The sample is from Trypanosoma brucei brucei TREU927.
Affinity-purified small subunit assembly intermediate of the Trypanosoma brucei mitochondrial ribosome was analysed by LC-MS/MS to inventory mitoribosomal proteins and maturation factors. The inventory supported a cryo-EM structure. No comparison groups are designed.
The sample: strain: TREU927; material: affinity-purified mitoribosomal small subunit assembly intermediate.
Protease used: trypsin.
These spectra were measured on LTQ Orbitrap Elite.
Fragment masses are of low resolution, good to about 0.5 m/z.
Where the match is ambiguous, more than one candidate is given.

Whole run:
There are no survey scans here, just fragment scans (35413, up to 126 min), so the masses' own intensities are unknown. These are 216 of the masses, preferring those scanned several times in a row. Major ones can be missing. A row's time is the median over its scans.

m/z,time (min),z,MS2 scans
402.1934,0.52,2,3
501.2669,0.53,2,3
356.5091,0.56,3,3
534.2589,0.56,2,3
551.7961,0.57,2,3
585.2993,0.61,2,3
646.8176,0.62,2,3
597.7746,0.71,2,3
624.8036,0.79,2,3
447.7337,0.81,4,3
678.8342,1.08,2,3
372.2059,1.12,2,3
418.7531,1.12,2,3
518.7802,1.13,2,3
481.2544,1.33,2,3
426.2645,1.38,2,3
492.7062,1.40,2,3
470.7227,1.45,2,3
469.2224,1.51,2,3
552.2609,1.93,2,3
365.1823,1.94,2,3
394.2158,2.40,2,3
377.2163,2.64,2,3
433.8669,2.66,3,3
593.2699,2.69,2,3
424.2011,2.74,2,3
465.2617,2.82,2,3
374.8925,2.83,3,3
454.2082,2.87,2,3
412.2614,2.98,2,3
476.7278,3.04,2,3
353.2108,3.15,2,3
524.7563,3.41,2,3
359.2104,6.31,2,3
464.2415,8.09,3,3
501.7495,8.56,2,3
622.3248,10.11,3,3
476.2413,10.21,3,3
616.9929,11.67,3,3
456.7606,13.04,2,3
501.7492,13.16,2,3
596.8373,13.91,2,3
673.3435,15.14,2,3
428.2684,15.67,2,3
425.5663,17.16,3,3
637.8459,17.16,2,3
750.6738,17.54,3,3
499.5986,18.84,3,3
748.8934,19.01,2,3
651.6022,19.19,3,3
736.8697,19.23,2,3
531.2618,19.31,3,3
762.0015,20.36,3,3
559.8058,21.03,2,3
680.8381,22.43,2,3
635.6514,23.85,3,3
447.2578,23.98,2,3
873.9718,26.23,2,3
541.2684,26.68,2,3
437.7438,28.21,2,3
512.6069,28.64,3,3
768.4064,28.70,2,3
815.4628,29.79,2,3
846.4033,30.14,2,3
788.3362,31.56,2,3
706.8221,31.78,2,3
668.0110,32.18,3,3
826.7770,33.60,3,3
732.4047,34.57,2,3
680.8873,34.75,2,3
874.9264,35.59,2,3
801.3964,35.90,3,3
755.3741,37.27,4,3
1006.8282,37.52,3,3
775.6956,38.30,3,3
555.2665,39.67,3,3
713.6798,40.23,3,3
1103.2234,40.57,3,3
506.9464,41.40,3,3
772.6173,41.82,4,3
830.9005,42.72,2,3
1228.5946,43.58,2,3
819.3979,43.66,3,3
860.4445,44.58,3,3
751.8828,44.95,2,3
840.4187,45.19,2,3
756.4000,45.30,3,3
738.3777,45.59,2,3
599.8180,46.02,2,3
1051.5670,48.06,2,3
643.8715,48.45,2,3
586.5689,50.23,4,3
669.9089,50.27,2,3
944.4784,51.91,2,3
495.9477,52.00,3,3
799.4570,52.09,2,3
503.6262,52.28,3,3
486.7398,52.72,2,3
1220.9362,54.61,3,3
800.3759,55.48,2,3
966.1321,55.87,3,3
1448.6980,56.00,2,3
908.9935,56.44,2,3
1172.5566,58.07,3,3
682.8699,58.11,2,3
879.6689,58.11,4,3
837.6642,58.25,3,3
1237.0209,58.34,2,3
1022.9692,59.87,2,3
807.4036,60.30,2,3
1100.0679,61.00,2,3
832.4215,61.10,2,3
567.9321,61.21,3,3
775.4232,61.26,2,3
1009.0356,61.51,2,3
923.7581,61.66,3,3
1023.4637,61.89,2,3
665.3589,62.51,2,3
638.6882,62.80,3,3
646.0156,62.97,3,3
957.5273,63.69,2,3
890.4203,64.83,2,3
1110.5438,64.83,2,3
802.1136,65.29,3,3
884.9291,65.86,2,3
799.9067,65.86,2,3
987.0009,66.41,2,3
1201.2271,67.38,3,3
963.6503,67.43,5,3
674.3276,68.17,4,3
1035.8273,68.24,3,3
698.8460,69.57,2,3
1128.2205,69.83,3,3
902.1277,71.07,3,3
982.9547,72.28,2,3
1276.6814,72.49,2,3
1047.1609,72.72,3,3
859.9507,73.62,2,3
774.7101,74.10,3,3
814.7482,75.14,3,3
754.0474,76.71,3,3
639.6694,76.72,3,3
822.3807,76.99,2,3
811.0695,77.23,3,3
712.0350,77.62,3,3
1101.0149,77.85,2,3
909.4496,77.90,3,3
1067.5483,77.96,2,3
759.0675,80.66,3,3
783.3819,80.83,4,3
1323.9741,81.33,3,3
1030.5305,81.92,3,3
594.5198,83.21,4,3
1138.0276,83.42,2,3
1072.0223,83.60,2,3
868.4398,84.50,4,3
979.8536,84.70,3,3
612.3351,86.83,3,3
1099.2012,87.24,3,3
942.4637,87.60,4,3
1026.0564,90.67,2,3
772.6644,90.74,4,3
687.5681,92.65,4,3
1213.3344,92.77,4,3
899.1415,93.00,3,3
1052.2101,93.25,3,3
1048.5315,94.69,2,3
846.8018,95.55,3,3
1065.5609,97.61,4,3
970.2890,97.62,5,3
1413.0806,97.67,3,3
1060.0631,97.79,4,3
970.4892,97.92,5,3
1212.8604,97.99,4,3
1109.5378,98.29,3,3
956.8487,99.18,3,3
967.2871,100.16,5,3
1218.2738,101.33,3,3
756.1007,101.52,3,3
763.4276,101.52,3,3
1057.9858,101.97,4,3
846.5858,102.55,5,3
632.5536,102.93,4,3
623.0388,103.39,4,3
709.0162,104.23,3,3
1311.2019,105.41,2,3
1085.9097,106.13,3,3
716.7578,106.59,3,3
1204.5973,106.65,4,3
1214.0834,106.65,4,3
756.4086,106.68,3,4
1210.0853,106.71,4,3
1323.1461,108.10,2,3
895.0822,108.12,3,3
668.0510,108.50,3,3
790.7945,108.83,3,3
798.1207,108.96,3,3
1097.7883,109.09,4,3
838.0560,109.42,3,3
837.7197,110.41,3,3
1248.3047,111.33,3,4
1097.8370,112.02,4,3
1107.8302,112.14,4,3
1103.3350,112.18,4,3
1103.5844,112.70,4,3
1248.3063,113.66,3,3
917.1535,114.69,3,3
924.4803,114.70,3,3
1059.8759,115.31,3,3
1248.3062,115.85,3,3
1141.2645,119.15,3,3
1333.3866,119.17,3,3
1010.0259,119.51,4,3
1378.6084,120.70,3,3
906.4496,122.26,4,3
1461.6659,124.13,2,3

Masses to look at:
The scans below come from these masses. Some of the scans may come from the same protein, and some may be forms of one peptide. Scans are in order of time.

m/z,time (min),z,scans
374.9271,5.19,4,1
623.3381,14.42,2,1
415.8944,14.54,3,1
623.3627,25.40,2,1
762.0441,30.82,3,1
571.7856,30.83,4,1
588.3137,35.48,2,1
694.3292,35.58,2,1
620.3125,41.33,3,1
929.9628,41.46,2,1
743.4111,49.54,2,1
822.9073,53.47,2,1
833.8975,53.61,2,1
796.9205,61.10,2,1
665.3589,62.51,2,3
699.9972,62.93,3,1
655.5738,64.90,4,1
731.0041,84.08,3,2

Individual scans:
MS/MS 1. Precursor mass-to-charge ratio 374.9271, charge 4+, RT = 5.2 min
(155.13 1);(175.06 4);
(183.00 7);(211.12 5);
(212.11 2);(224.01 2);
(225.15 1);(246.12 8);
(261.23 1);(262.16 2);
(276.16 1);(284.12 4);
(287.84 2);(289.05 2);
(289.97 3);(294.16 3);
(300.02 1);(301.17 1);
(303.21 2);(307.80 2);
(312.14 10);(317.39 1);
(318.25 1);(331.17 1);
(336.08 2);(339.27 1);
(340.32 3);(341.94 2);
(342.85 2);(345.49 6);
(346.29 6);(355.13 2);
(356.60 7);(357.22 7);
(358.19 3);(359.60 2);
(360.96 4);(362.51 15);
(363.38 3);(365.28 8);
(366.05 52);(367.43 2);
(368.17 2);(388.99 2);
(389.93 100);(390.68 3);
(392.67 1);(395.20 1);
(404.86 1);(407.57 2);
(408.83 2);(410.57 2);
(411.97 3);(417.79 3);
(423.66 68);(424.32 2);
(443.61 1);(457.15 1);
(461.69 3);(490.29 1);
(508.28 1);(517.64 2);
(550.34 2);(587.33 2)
Interpreted peaks: nothing assigned
Ranking: none found

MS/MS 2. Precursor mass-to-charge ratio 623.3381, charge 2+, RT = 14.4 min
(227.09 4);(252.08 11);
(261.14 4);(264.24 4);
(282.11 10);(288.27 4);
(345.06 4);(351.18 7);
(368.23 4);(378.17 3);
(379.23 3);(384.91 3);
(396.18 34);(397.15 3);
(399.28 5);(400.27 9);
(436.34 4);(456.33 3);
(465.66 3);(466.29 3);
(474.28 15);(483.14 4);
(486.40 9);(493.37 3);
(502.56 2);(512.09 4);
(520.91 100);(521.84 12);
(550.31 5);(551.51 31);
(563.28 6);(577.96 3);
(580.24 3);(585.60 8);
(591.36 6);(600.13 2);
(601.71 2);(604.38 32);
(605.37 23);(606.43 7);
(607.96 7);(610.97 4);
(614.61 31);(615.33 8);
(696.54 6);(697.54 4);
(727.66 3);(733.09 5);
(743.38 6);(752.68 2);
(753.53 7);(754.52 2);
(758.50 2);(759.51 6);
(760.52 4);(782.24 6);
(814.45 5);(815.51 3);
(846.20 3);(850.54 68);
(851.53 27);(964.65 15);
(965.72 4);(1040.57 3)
Interpreted peaks:
y2: 288.27
y4: 486.40
y6: 696.54
y7: 753.53
y8: 850.54
y9: 964.65
y10++: 551.51
b3: 282.11
b4: 396.18
b5: 493.37
b6: 550.31
b3-H2O: 264.24
b4-H2O: 378.17
b8-NH3: 743.38
a4: 368.23
p-H2O++: 614.61
b4 isotope: 397.15
y7 isotope: 754.52
y8 isotope: 851.53
y9 isotope: 965.72
Ranking:
* SGHNPGPLPTLR (99%)
From: P27 protein (Tb11.0400, Q4FKG8)

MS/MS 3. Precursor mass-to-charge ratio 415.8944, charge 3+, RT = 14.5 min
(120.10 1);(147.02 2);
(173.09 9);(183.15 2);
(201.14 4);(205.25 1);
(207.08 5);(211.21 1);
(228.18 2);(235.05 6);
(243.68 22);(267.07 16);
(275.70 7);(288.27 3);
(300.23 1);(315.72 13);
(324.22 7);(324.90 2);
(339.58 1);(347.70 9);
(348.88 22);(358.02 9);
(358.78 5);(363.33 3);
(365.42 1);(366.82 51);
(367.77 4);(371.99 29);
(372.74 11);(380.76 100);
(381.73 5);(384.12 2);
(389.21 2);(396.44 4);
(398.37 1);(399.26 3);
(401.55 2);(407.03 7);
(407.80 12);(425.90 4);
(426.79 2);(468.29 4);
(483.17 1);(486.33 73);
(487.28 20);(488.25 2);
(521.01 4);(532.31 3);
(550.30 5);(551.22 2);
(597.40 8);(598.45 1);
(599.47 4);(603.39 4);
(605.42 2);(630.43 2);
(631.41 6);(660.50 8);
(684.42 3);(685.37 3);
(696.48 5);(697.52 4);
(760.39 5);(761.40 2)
The same neutral mass as scan 2, in a different charge state and at about the same time. Shared peaks include scan 2's b6, y2, y4 and y6.
Interpreted peaks:
y2: 288.27
y3: 389.21
y4: 486.33
y4++: 243.68
y5: 599.47
y6: 696.48
y6++: 348.88
y8++: 425.90
b6: 550.30
b6++: 275.70
b7++: 324.22
b8: 760.39
b8++: 380.76
y4-H2O: 468.29
b8-H2O++: 371.99
b6-H2O++ or b6-NH3++: 267.07
y4 isotope: 487.28
b6 isotope: 551.22
b8 isotope: 761.40
Ranking:
* SGHNPGPLPTLR (99%)
From: P27 protein (Tb11.0400, Q4FKG8)

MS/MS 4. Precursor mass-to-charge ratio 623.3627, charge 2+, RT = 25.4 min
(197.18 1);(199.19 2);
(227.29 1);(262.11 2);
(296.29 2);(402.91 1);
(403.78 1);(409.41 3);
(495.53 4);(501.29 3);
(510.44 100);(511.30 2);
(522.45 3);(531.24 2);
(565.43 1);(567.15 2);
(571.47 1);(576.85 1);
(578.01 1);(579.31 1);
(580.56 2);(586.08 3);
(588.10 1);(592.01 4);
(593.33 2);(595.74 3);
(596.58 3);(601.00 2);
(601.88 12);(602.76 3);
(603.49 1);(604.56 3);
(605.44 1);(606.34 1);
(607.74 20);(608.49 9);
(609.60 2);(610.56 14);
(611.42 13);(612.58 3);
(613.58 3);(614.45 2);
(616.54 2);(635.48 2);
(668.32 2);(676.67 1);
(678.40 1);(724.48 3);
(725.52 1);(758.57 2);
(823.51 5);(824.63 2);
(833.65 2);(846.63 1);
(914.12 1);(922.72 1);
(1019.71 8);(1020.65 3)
Interpreted peaks:
y2: 262.11
y5: 611.42
y6: 724.48
y7: 823.51
y9: 1019.71
y9++: 510.44
y10++: 567.15
b5: 522.45
y5 isotope: 612.58
y6 isotope: 725.52
y7 isotope: 824.63
y9 isotope: 1020.65
Ranking:
* ILPVVIPHDDK (99%)
From: P27 protein (Tb11.0400, Q4FKG8)

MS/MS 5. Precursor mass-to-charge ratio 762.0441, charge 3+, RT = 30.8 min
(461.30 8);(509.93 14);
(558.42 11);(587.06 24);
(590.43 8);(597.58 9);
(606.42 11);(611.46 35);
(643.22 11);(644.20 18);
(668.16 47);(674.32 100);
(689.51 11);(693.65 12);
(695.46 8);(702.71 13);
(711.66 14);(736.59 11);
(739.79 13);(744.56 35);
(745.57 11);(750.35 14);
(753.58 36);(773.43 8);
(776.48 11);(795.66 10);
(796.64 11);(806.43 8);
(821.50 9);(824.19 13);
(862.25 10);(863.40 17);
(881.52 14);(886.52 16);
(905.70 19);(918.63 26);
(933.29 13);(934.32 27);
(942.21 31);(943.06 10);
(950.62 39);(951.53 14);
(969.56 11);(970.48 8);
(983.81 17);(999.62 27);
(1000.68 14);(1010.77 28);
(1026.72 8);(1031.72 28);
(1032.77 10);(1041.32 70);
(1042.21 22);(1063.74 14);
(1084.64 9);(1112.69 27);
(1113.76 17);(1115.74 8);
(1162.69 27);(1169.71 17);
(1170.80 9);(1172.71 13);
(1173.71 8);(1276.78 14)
Interpreted peaks:
y7: 695.46
y9: 881.52
y10++: 509.93
y11: 1115.74
y11++: 558.42
y12: 1172.71
y12++: 587.06
b7: 773.43
b8: 886.52
b9: 999.62
b10: 1112.69
b11: 1169.71
b13++: 702.71
b15++: 795.66
b16++: 824.19
b17++: 905.70
b19++: 983.81
b20++: 1041.32
a10: 1084.64
b18++ or y18-H2O++: 934.32
b9 isotope: 1000.68
b10 isotope: 1113.76
b11 isotope: 1170.80
y12 isotope: 1173.71
Ranking:
* SVGREDELLIGPHDAGYGVDGK (99%)
From: P27 protein (Tb11.0400, Q4FKG8)

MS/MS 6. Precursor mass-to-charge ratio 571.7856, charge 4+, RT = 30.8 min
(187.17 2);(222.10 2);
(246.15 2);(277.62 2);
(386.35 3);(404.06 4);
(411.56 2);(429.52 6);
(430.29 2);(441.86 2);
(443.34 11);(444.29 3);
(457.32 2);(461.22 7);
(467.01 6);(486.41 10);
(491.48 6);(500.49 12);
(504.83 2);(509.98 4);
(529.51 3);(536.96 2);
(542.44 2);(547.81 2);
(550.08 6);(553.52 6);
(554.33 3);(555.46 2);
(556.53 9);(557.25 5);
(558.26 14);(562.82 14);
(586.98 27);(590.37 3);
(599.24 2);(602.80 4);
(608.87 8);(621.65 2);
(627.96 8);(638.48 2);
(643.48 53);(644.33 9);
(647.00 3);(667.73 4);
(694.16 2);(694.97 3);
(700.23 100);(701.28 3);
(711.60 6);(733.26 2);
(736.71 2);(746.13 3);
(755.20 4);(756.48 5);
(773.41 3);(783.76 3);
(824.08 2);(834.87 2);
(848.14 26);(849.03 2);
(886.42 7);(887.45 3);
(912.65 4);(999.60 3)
Same neutral mass as scan 5, at another charge and at about the same time. Recurring here: that scan's b7, b8, b9, y11++ and y12++.
Interpreted peaks:
y11++: 558.26
y12++: 586.98
y13++: 643.48
b7: 773.41
b8: 886.42
b9: 999.60
b9++: 500.49
y5-H2O: 457.32
y14++ or y20+++: 700.23
b8 isotope: 887.45
Ranking:
* SVGREDELLIGPHDAGYGVDGK (99%)
From: P27 protein (Tb11.0400, Q4FKG8)

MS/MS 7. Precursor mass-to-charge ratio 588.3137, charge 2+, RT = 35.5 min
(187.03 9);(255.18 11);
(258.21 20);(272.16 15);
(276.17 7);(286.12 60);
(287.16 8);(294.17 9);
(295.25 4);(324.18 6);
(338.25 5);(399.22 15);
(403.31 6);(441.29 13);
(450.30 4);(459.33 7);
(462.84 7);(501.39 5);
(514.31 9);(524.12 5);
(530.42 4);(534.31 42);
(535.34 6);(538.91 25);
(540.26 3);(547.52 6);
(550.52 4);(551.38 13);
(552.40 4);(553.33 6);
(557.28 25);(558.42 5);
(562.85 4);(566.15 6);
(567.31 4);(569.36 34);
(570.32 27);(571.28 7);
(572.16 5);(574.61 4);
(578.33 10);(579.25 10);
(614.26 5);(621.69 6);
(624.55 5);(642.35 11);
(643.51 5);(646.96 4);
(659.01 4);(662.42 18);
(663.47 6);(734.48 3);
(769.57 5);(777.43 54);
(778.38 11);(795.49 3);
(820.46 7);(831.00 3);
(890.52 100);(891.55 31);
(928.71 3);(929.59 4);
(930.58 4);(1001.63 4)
Interpreted peaks:
y2: 338.25
y4: 534.31
y5: 662.42
y6: 777.43
y7: 890.52
y8++: 538.91
b2: 286.12
b3: 399.22
b4: 514.31
b5: 642.35
b8: 1001.63
b7-H2O: 820.46
a2: 258.21
p-H2O++: 579.25
y4 isotope: 535.34
b5 isotope: 643.51
y5 isotope: 663.47
y6 isotope: 778.38
y7 isotope: 891.55
Ranking:
* VWLDQPVYR (99%)
From: P27 protein (Tb11.0400, Q4FKG8)

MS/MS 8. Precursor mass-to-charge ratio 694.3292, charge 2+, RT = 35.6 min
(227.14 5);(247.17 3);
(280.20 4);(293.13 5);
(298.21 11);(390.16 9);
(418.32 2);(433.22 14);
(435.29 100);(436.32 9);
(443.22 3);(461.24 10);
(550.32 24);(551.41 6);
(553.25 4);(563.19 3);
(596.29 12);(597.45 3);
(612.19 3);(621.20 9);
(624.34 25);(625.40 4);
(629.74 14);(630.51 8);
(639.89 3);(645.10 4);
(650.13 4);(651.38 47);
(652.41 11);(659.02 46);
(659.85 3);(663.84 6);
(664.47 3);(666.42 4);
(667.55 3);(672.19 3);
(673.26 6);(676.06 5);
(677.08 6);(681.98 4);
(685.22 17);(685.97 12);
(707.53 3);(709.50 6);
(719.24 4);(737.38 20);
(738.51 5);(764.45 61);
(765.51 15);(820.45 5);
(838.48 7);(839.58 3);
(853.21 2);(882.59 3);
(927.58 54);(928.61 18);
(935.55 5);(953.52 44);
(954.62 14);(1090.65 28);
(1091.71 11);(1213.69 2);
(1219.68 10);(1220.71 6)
Interpreted peaks:
y3: 435.29
y4: 550.32
y5: 651.38
y6: 764.45
y7: 927.58
y8: 1090.65
y9: 1219.68
y10++: 659.02
b3: 298.21
b4: 461.24
b5: 624.34
b6: 737.38
b7: 838.48
b8: 953.52
b10: 1213.69
y3-NH3: 418.32
b3-H2O: 280.20
b4-H2O: 443.22
b7-H2O: 820.45
b8-H2O: 935.55
a4: 433.22
a5: 596.29
a6: 709.50
p-H2O++: 685.22
y3 isotope: 436.32
y4 isotope: 551.41
b5 isotope: 625.40
y5 isotope: 652.41
b6 isotope: 738.51
y6 isotope: 765.51
b7 isotope: 839.58
y7 isotope: 928.61
b8 isotope: 954.62
y8 isotope: 1091.71
y9 isotope: 1220.71
Ranking:
* APEYYITDPYR (99%)
From: P27 protein (Tb11.0400, Q4FKG8)

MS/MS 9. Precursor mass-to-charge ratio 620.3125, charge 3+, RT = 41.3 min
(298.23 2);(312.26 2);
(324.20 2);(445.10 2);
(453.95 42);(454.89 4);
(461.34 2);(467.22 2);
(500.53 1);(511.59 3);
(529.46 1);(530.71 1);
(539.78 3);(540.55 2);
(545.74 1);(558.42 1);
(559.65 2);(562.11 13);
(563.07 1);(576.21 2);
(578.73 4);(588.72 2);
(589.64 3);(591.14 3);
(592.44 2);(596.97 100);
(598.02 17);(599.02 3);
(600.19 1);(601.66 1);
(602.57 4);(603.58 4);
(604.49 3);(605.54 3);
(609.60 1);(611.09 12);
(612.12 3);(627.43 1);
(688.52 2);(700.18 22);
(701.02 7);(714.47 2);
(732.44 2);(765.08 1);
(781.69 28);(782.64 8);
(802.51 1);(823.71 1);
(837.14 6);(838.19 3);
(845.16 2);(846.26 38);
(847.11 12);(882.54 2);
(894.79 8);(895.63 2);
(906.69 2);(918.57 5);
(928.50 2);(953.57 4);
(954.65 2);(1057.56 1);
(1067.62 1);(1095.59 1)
Interpreted peaks:
y7++: 453.95
y8++: 511.59
y9++: 562.11
y11++: 700.18
y12++: 781.69
y13++: 846.26
y14++: 894.79
y14+++: 596.97
b8: 953.57
y13-H2O++: 837.14
b8 isotope: 954.65
Ranking:
* APEYYITDPYRELTK (99%)
From: P27 protein (Tb11.0400, Q4FKG8)

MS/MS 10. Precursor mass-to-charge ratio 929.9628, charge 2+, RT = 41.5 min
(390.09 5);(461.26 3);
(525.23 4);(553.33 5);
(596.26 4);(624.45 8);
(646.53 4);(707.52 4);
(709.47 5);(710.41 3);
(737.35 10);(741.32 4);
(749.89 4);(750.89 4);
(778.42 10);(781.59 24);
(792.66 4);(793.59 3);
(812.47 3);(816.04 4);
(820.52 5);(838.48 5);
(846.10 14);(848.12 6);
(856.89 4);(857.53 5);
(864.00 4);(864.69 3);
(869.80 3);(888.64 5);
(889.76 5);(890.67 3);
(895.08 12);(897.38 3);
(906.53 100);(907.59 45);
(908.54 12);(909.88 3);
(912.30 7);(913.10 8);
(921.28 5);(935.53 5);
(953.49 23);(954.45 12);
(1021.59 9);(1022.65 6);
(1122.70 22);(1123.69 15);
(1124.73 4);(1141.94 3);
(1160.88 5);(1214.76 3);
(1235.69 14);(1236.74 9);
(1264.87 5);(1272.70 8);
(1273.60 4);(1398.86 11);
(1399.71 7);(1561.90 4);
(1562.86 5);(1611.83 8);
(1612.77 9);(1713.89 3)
The same neutral mass as scan 9, at another charge and at about the same time. Shared peaks include scan 9's b8, y12++ and y13++.
Interpreted peaks:
y5: 646.53
y7: 906.53
y8: 1021.59
y9: 1122.70
y10: 1235.69
y11: 1398.86
y12: 1561.90
y12++: 781.59
y13++: 846.10
b4: 461.26
b5: 624.45
b6: 737.35
b7: 838.48
b8: 953.49
b13: 1611.83
y7-H2O: 888.64
b7-H2O: 820.52
b8-H2O: 935.53
a5: 596.26
a6: 709.47
y7 isotope: 907.59
b8 isotope: 954.45
y8 isotope: 1022.65
y9 isotope: 1123.69
y10 isotope: 1236.74
y11 isotope: 1399.71
y12 isotope: 1562.86
b13 isotope: 1612.77
Ranking:
* APEYYITDPYRELTK (99%)
From: P27 protein (Tb11.0400, Q4FKG8)

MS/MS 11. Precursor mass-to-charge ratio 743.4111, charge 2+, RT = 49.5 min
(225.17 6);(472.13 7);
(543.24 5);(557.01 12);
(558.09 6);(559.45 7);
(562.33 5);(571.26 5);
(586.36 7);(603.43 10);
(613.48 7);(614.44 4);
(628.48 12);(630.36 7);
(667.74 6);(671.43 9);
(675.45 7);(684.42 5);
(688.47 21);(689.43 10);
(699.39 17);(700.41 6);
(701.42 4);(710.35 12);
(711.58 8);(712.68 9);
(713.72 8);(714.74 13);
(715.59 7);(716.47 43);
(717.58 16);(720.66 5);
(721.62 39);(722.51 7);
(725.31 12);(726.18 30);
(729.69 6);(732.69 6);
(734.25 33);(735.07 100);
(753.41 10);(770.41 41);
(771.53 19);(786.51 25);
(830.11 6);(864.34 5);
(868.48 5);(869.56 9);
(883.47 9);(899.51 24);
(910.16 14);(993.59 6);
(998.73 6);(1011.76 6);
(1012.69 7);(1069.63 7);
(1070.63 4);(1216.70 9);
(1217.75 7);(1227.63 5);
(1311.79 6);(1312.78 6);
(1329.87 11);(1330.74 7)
Interpreted peaks:
y6: 770.41
y7: 883.47
y8: 1069.63
y9: 1216.70
y10: 1329.87
b4: 603.43
b5: 716.47
b8: 1011.76
y6-NH3: 753.41
y10-NH3: 1312.78
b4-NH3: 586.36
b5-NH3: 699.39
b8-H2O: 993.59
a5: 688.47
p-H2O++: 734.25
b5-NH3 isotope: 700.41
b5 isotope: 717.58
y6 isotope: 771.53
y8 isotope: 1070.63
y9 isotope: 1217.75
y10 isotope: 1330.74
Ranking:
* RIFWIPPTWNR (99%)
From: Uncharacterized protein (Tb10.70.4220, Q38BS2)

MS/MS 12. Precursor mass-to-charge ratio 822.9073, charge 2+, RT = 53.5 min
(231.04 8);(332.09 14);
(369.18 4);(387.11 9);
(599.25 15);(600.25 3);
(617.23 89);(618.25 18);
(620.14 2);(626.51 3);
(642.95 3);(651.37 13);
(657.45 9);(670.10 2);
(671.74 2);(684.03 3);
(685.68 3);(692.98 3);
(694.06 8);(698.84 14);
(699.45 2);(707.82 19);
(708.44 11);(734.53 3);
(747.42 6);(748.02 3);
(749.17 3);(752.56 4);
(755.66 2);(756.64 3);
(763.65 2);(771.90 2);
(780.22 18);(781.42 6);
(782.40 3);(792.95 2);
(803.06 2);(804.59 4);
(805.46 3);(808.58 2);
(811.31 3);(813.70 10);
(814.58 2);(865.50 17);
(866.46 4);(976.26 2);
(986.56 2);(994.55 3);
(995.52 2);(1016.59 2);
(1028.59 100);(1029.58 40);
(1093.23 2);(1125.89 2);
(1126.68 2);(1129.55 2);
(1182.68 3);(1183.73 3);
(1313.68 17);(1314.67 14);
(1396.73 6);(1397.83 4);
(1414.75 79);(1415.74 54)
Interpreted peaks:
y2: 231.04
y3: 332.09
y6: 617.23
y7: 780.22
y9: 994.55
y13++: 692.98
b6: 651.37
b7: 752.56
b8: 865.50
b9: 1028.59
b11: 1182.68
b12: 1313.68
b12++: 657.45
b13: 1414.75
b13++: 707.82
y6-H2O: 599.25
b7-H2O: 734.53
b13-H2O: 1396.73
b13-H2O++: 698.84
a4: 387.11
p-H2O++: 813.70
y6 isotope: 618.25
y7 isotope: 781.42
b8 isotope: 866.46
y9 isotope: 995.52
b9 isotope: 1029.58
b12 isotope: 1314.67
b13-H2O isotope: 1397.83
b13 isotope: 1415.74
Ranking:
* FLGPHVTLYPGMTPD (99%)
From: Uncharacterized protein (Tb10.70.4220, Q38BS2)

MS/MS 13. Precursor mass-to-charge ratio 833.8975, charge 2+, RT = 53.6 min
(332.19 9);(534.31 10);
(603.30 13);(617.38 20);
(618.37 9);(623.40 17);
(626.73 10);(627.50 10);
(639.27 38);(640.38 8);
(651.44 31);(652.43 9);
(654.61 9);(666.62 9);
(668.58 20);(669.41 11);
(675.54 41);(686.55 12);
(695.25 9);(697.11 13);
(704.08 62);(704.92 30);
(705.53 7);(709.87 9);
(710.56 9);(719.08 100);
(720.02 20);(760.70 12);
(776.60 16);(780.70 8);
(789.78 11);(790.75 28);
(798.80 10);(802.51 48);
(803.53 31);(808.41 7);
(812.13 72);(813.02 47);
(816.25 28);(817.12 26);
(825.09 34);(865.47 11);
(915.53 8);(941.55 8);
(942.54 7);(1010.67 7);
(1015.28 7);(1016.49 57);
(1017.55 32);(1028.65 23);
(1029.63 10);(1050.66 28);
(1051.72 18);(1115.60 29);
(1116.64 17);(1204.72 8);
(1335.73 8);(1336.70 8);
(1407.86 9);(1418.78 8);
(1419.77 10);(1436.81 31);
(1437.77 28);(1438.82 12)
Interpreted peaks: nothing assigned
Ranking: unknown

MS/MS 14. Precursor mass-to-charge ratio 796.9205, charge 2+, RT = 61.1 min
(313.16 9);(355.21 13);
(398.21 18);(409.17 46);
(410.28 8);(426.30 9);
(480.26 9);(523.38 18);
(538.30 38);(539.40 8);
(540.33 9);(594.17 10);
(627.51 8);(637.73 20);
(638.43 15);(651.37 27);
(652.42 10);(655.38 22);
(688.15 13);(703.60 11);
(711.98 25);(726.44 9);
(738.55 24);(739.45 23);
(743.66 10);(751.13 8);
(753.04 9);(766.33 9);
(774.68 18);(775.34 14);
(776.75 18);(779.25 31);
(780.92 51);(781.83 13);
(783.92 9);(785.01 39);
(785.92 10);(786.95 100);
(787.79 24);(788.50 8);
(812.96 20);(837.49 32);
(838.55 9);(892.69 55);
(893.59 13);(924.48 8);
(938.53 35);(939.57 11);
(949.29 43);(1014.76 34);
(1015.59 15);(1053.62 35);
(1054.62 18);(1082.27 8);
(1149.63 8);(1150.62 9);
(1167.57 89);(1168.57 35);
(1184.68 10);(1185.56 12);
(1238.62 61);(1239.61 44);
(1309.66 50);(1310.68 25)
Interpreted peaks:
y3: 409.17
y4: 538.30
y5: 651.37
y6: 837.49
y7: 938.53
y8: 1053.62
y9: 1167.57
y10: 1238.62
y11: 1309.66
y12++: 711.98
b4: 355.21
b5: 426.30
b6: 540.33
b7: 655.38
b11: 1184.68
y9-H2O: 1149.63
b6-NH3: 523.38
b9-H2O: 924.48
a5: 398.21
y3 isotope: 410.28
y4 isotope: 539.40
y5 isotope: 652.42
y6 isotope: 838.55
y7 isotope: 939.57
y8 isotope: 1054.62
y9 isotope: 1168.57
y10 isotope: 1239.61
y11 isotope: 1310.68
Ranking:
* LGIAANDTWLEYVK (99%)
From: P27 protein (Tb11.0400, Q4FKG8)

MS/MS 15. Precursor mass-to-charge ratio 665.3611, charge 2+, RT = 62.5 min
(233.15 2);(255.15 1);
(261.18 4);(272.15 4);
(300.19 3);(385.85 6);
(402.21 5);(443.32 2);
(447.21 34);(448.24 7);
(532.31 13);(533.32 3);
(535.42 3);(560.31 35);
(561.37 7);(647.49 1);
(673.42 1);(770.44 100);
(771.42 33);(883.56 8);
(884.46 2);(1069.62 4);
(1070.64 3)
Relative to scan 11, the neutral mass is about 156.10 Da lighter. Recurring here: that scan's y6, y7 and y8. Shifted by that mass: that scan's b4 to 447.21 (b3 here), b5 to 560.31 (b4 here).
Interpreted peaks:
y5: 673.42
y6: 770.44
y6++: 385.85
y7: 883.56
y8: 1069.62
y8++: 535.42
b2: 261.18
b3: 447.21
b4: 560.31
y2-NH3: 272.15
a2: 233.15
a4: 532.31
b3 isotope: 448.24
b4 isotope: 561.37
y6 isotope: 771.42
y7 isotope: 884.46
y8 isotope: 1070.64
Ranking:
* IFWIPPTWNR (90%)
From: Uncharacterized protein (Tb10.70.4220, Q38BS2)

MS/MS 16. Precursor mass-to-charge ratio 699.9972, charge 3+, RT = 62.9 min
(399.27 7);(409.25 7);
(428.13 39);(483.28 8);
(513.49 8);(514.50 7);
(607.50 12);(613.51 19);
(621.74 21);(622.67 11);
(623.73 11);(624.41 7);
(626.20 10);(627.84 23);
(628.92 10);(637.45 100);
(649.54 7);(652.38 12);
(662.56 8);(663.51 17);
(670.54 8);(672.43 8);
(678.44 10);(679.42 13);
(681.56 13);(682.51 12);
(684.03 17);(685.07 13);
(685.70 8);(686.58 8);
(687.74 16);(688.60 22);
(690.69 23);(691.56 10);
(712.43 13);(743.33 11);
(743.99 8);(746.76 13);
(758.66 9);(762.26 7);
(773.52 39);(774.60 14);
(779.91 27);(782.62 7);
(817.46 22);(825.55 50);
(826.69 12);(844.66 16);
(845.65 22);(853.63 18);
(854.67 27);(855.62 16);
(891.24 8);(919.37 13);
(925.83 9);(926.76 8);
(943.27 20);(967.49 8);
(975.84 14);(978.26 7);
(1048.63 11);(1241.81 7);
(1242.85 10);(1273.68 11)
Interpreted peaks:
y3: 409.25
y5: 613.51
y6: 773.52
y7: 844.66
y9: 1048.63
y11: 1273.68
y11++: 637.45
b5: 712.43
b6: 825.55
b11++: 663.51
b14++: 845.65
b15++: 919.37
y6 isotope: 774.60
b6 isotope: 826.69
Ranking:
* FRYNMLPQGFAC(+57.02)GFFSR (99%)
From: P27 protein (Tb11.0400, Q4FKG8)

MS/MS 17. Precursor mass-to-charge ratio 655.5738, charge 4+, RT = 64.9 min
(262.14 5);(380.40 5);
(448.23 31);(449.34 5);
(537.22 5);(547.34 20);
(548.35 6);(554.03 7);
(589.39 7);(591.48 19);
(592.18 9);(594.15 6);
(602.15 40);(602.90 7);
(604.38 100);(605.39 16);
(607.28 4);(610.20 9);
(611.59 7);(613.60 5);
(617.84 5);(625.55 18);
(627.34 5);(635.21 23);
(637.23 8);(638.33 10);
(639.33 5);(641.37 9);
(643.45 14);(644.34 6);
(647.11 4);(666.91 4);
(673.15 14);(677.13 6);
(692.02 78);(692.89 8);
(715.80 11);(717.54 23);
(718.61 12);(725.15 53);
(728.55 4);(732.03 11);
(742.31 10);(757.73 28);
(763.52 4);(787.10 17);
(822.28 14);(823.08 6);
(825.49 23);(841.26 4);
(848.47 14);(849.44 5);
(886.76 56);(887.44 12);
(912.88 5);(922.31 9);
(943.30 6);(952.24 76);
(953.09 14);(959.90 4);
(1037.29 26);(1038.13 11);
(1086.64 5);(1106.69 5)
Interpreted peaks: nothing assigned
Ranking: unidentified

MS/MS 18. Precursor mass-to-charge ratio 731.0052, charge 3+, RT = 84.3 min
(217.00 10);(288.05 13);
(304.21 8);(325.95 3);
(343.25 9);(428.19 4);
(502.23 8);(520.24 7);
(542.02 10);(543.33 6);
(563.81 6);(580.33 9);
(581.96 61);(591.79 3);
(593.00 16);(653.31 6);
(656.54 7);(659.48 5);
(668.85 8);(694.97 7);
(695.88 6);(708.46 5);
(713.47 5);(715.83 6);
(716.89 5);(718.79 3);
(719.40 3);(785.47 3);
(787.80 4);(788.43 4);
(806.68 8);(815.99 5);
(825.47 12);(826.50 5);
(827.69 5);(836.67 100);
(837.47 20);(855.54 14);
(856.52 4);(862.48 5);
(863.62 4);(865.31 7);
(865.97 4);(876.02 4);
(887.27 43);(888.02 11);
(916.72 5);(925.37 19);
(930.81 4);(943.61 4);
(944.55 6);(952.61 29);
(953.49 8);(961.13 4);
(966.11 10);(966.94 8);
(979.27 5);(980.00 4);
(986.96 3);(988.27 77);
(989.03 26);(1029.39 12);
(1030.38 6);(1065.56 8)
Interpreted peaks: nothing assigned
Ranking: no peptide assigned

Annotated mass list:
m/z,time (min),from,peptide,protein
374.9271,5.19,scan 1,unknown,-
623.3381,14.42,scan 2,SGHNPGPLPTLR,P27 protein (Q4FKG8)
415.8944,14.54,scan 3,SGHNPGPLPTLR,P27 protein (Q4FKG8)
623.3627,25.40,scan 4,ILPVVIPHDDK,P27 protein (Q4FKG8)
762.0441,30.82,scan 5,SVGREDELLIGPHDAGYGVDGK,P27 protein (Q4FKG8)
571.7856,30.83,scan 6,SVGREDELLIGPHDAGYGVDGK,P27 protein (Q4FKG8)
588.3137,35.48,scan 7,VWLDQPVYR,P27 protein (Q4FKG8)
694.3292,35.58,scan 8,APEYYITDPYR,P27 protein (Q4FKG8)
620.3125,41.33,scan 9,APEYYITDPYRELTK,P27 protein (Q4FKG8)
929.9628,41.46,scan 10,APEYYITDPYRELTK,P27 protein (Q4FKG8)
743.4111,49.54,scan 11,RIFWIPPTWNR,Uncharacterized protein (Q38BS2)
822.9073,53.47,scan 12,FLGPHVTLYPGMTPD,Uncharacterized protein (Q38BS2)
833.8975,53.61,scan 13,unknown,-
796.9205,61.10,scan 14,LGIAANDTWLEYVK,P27 protein (Q4FKG8)
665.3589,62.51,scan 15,IFWIPPTWNR,Uncharacterized protein (Q38BS2)
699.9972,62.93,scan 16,FRYNMLPQGFAC(+57.02)GFFSR,P27 protein (Q4FKG8)
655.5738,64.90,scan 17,unknown,-
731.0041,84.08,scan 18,unknown,-

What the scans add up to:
- Scans 2, 3, 4, 5, 6, 7, 8, 9, 10, 14 and 16: 8 peptides of P27 protein (Tb11.0400, Q4FKG8). These scans cover residues 59-75, 153-161, 166-216 and 219-241 of its 241 residues.
- Scans 11, 12 and 15: 3 peptides of Uncharacterized protein (Tb10.70.4220, Q38BS2). These scans cover residues 279-289 and 293-307 of its 307 residues.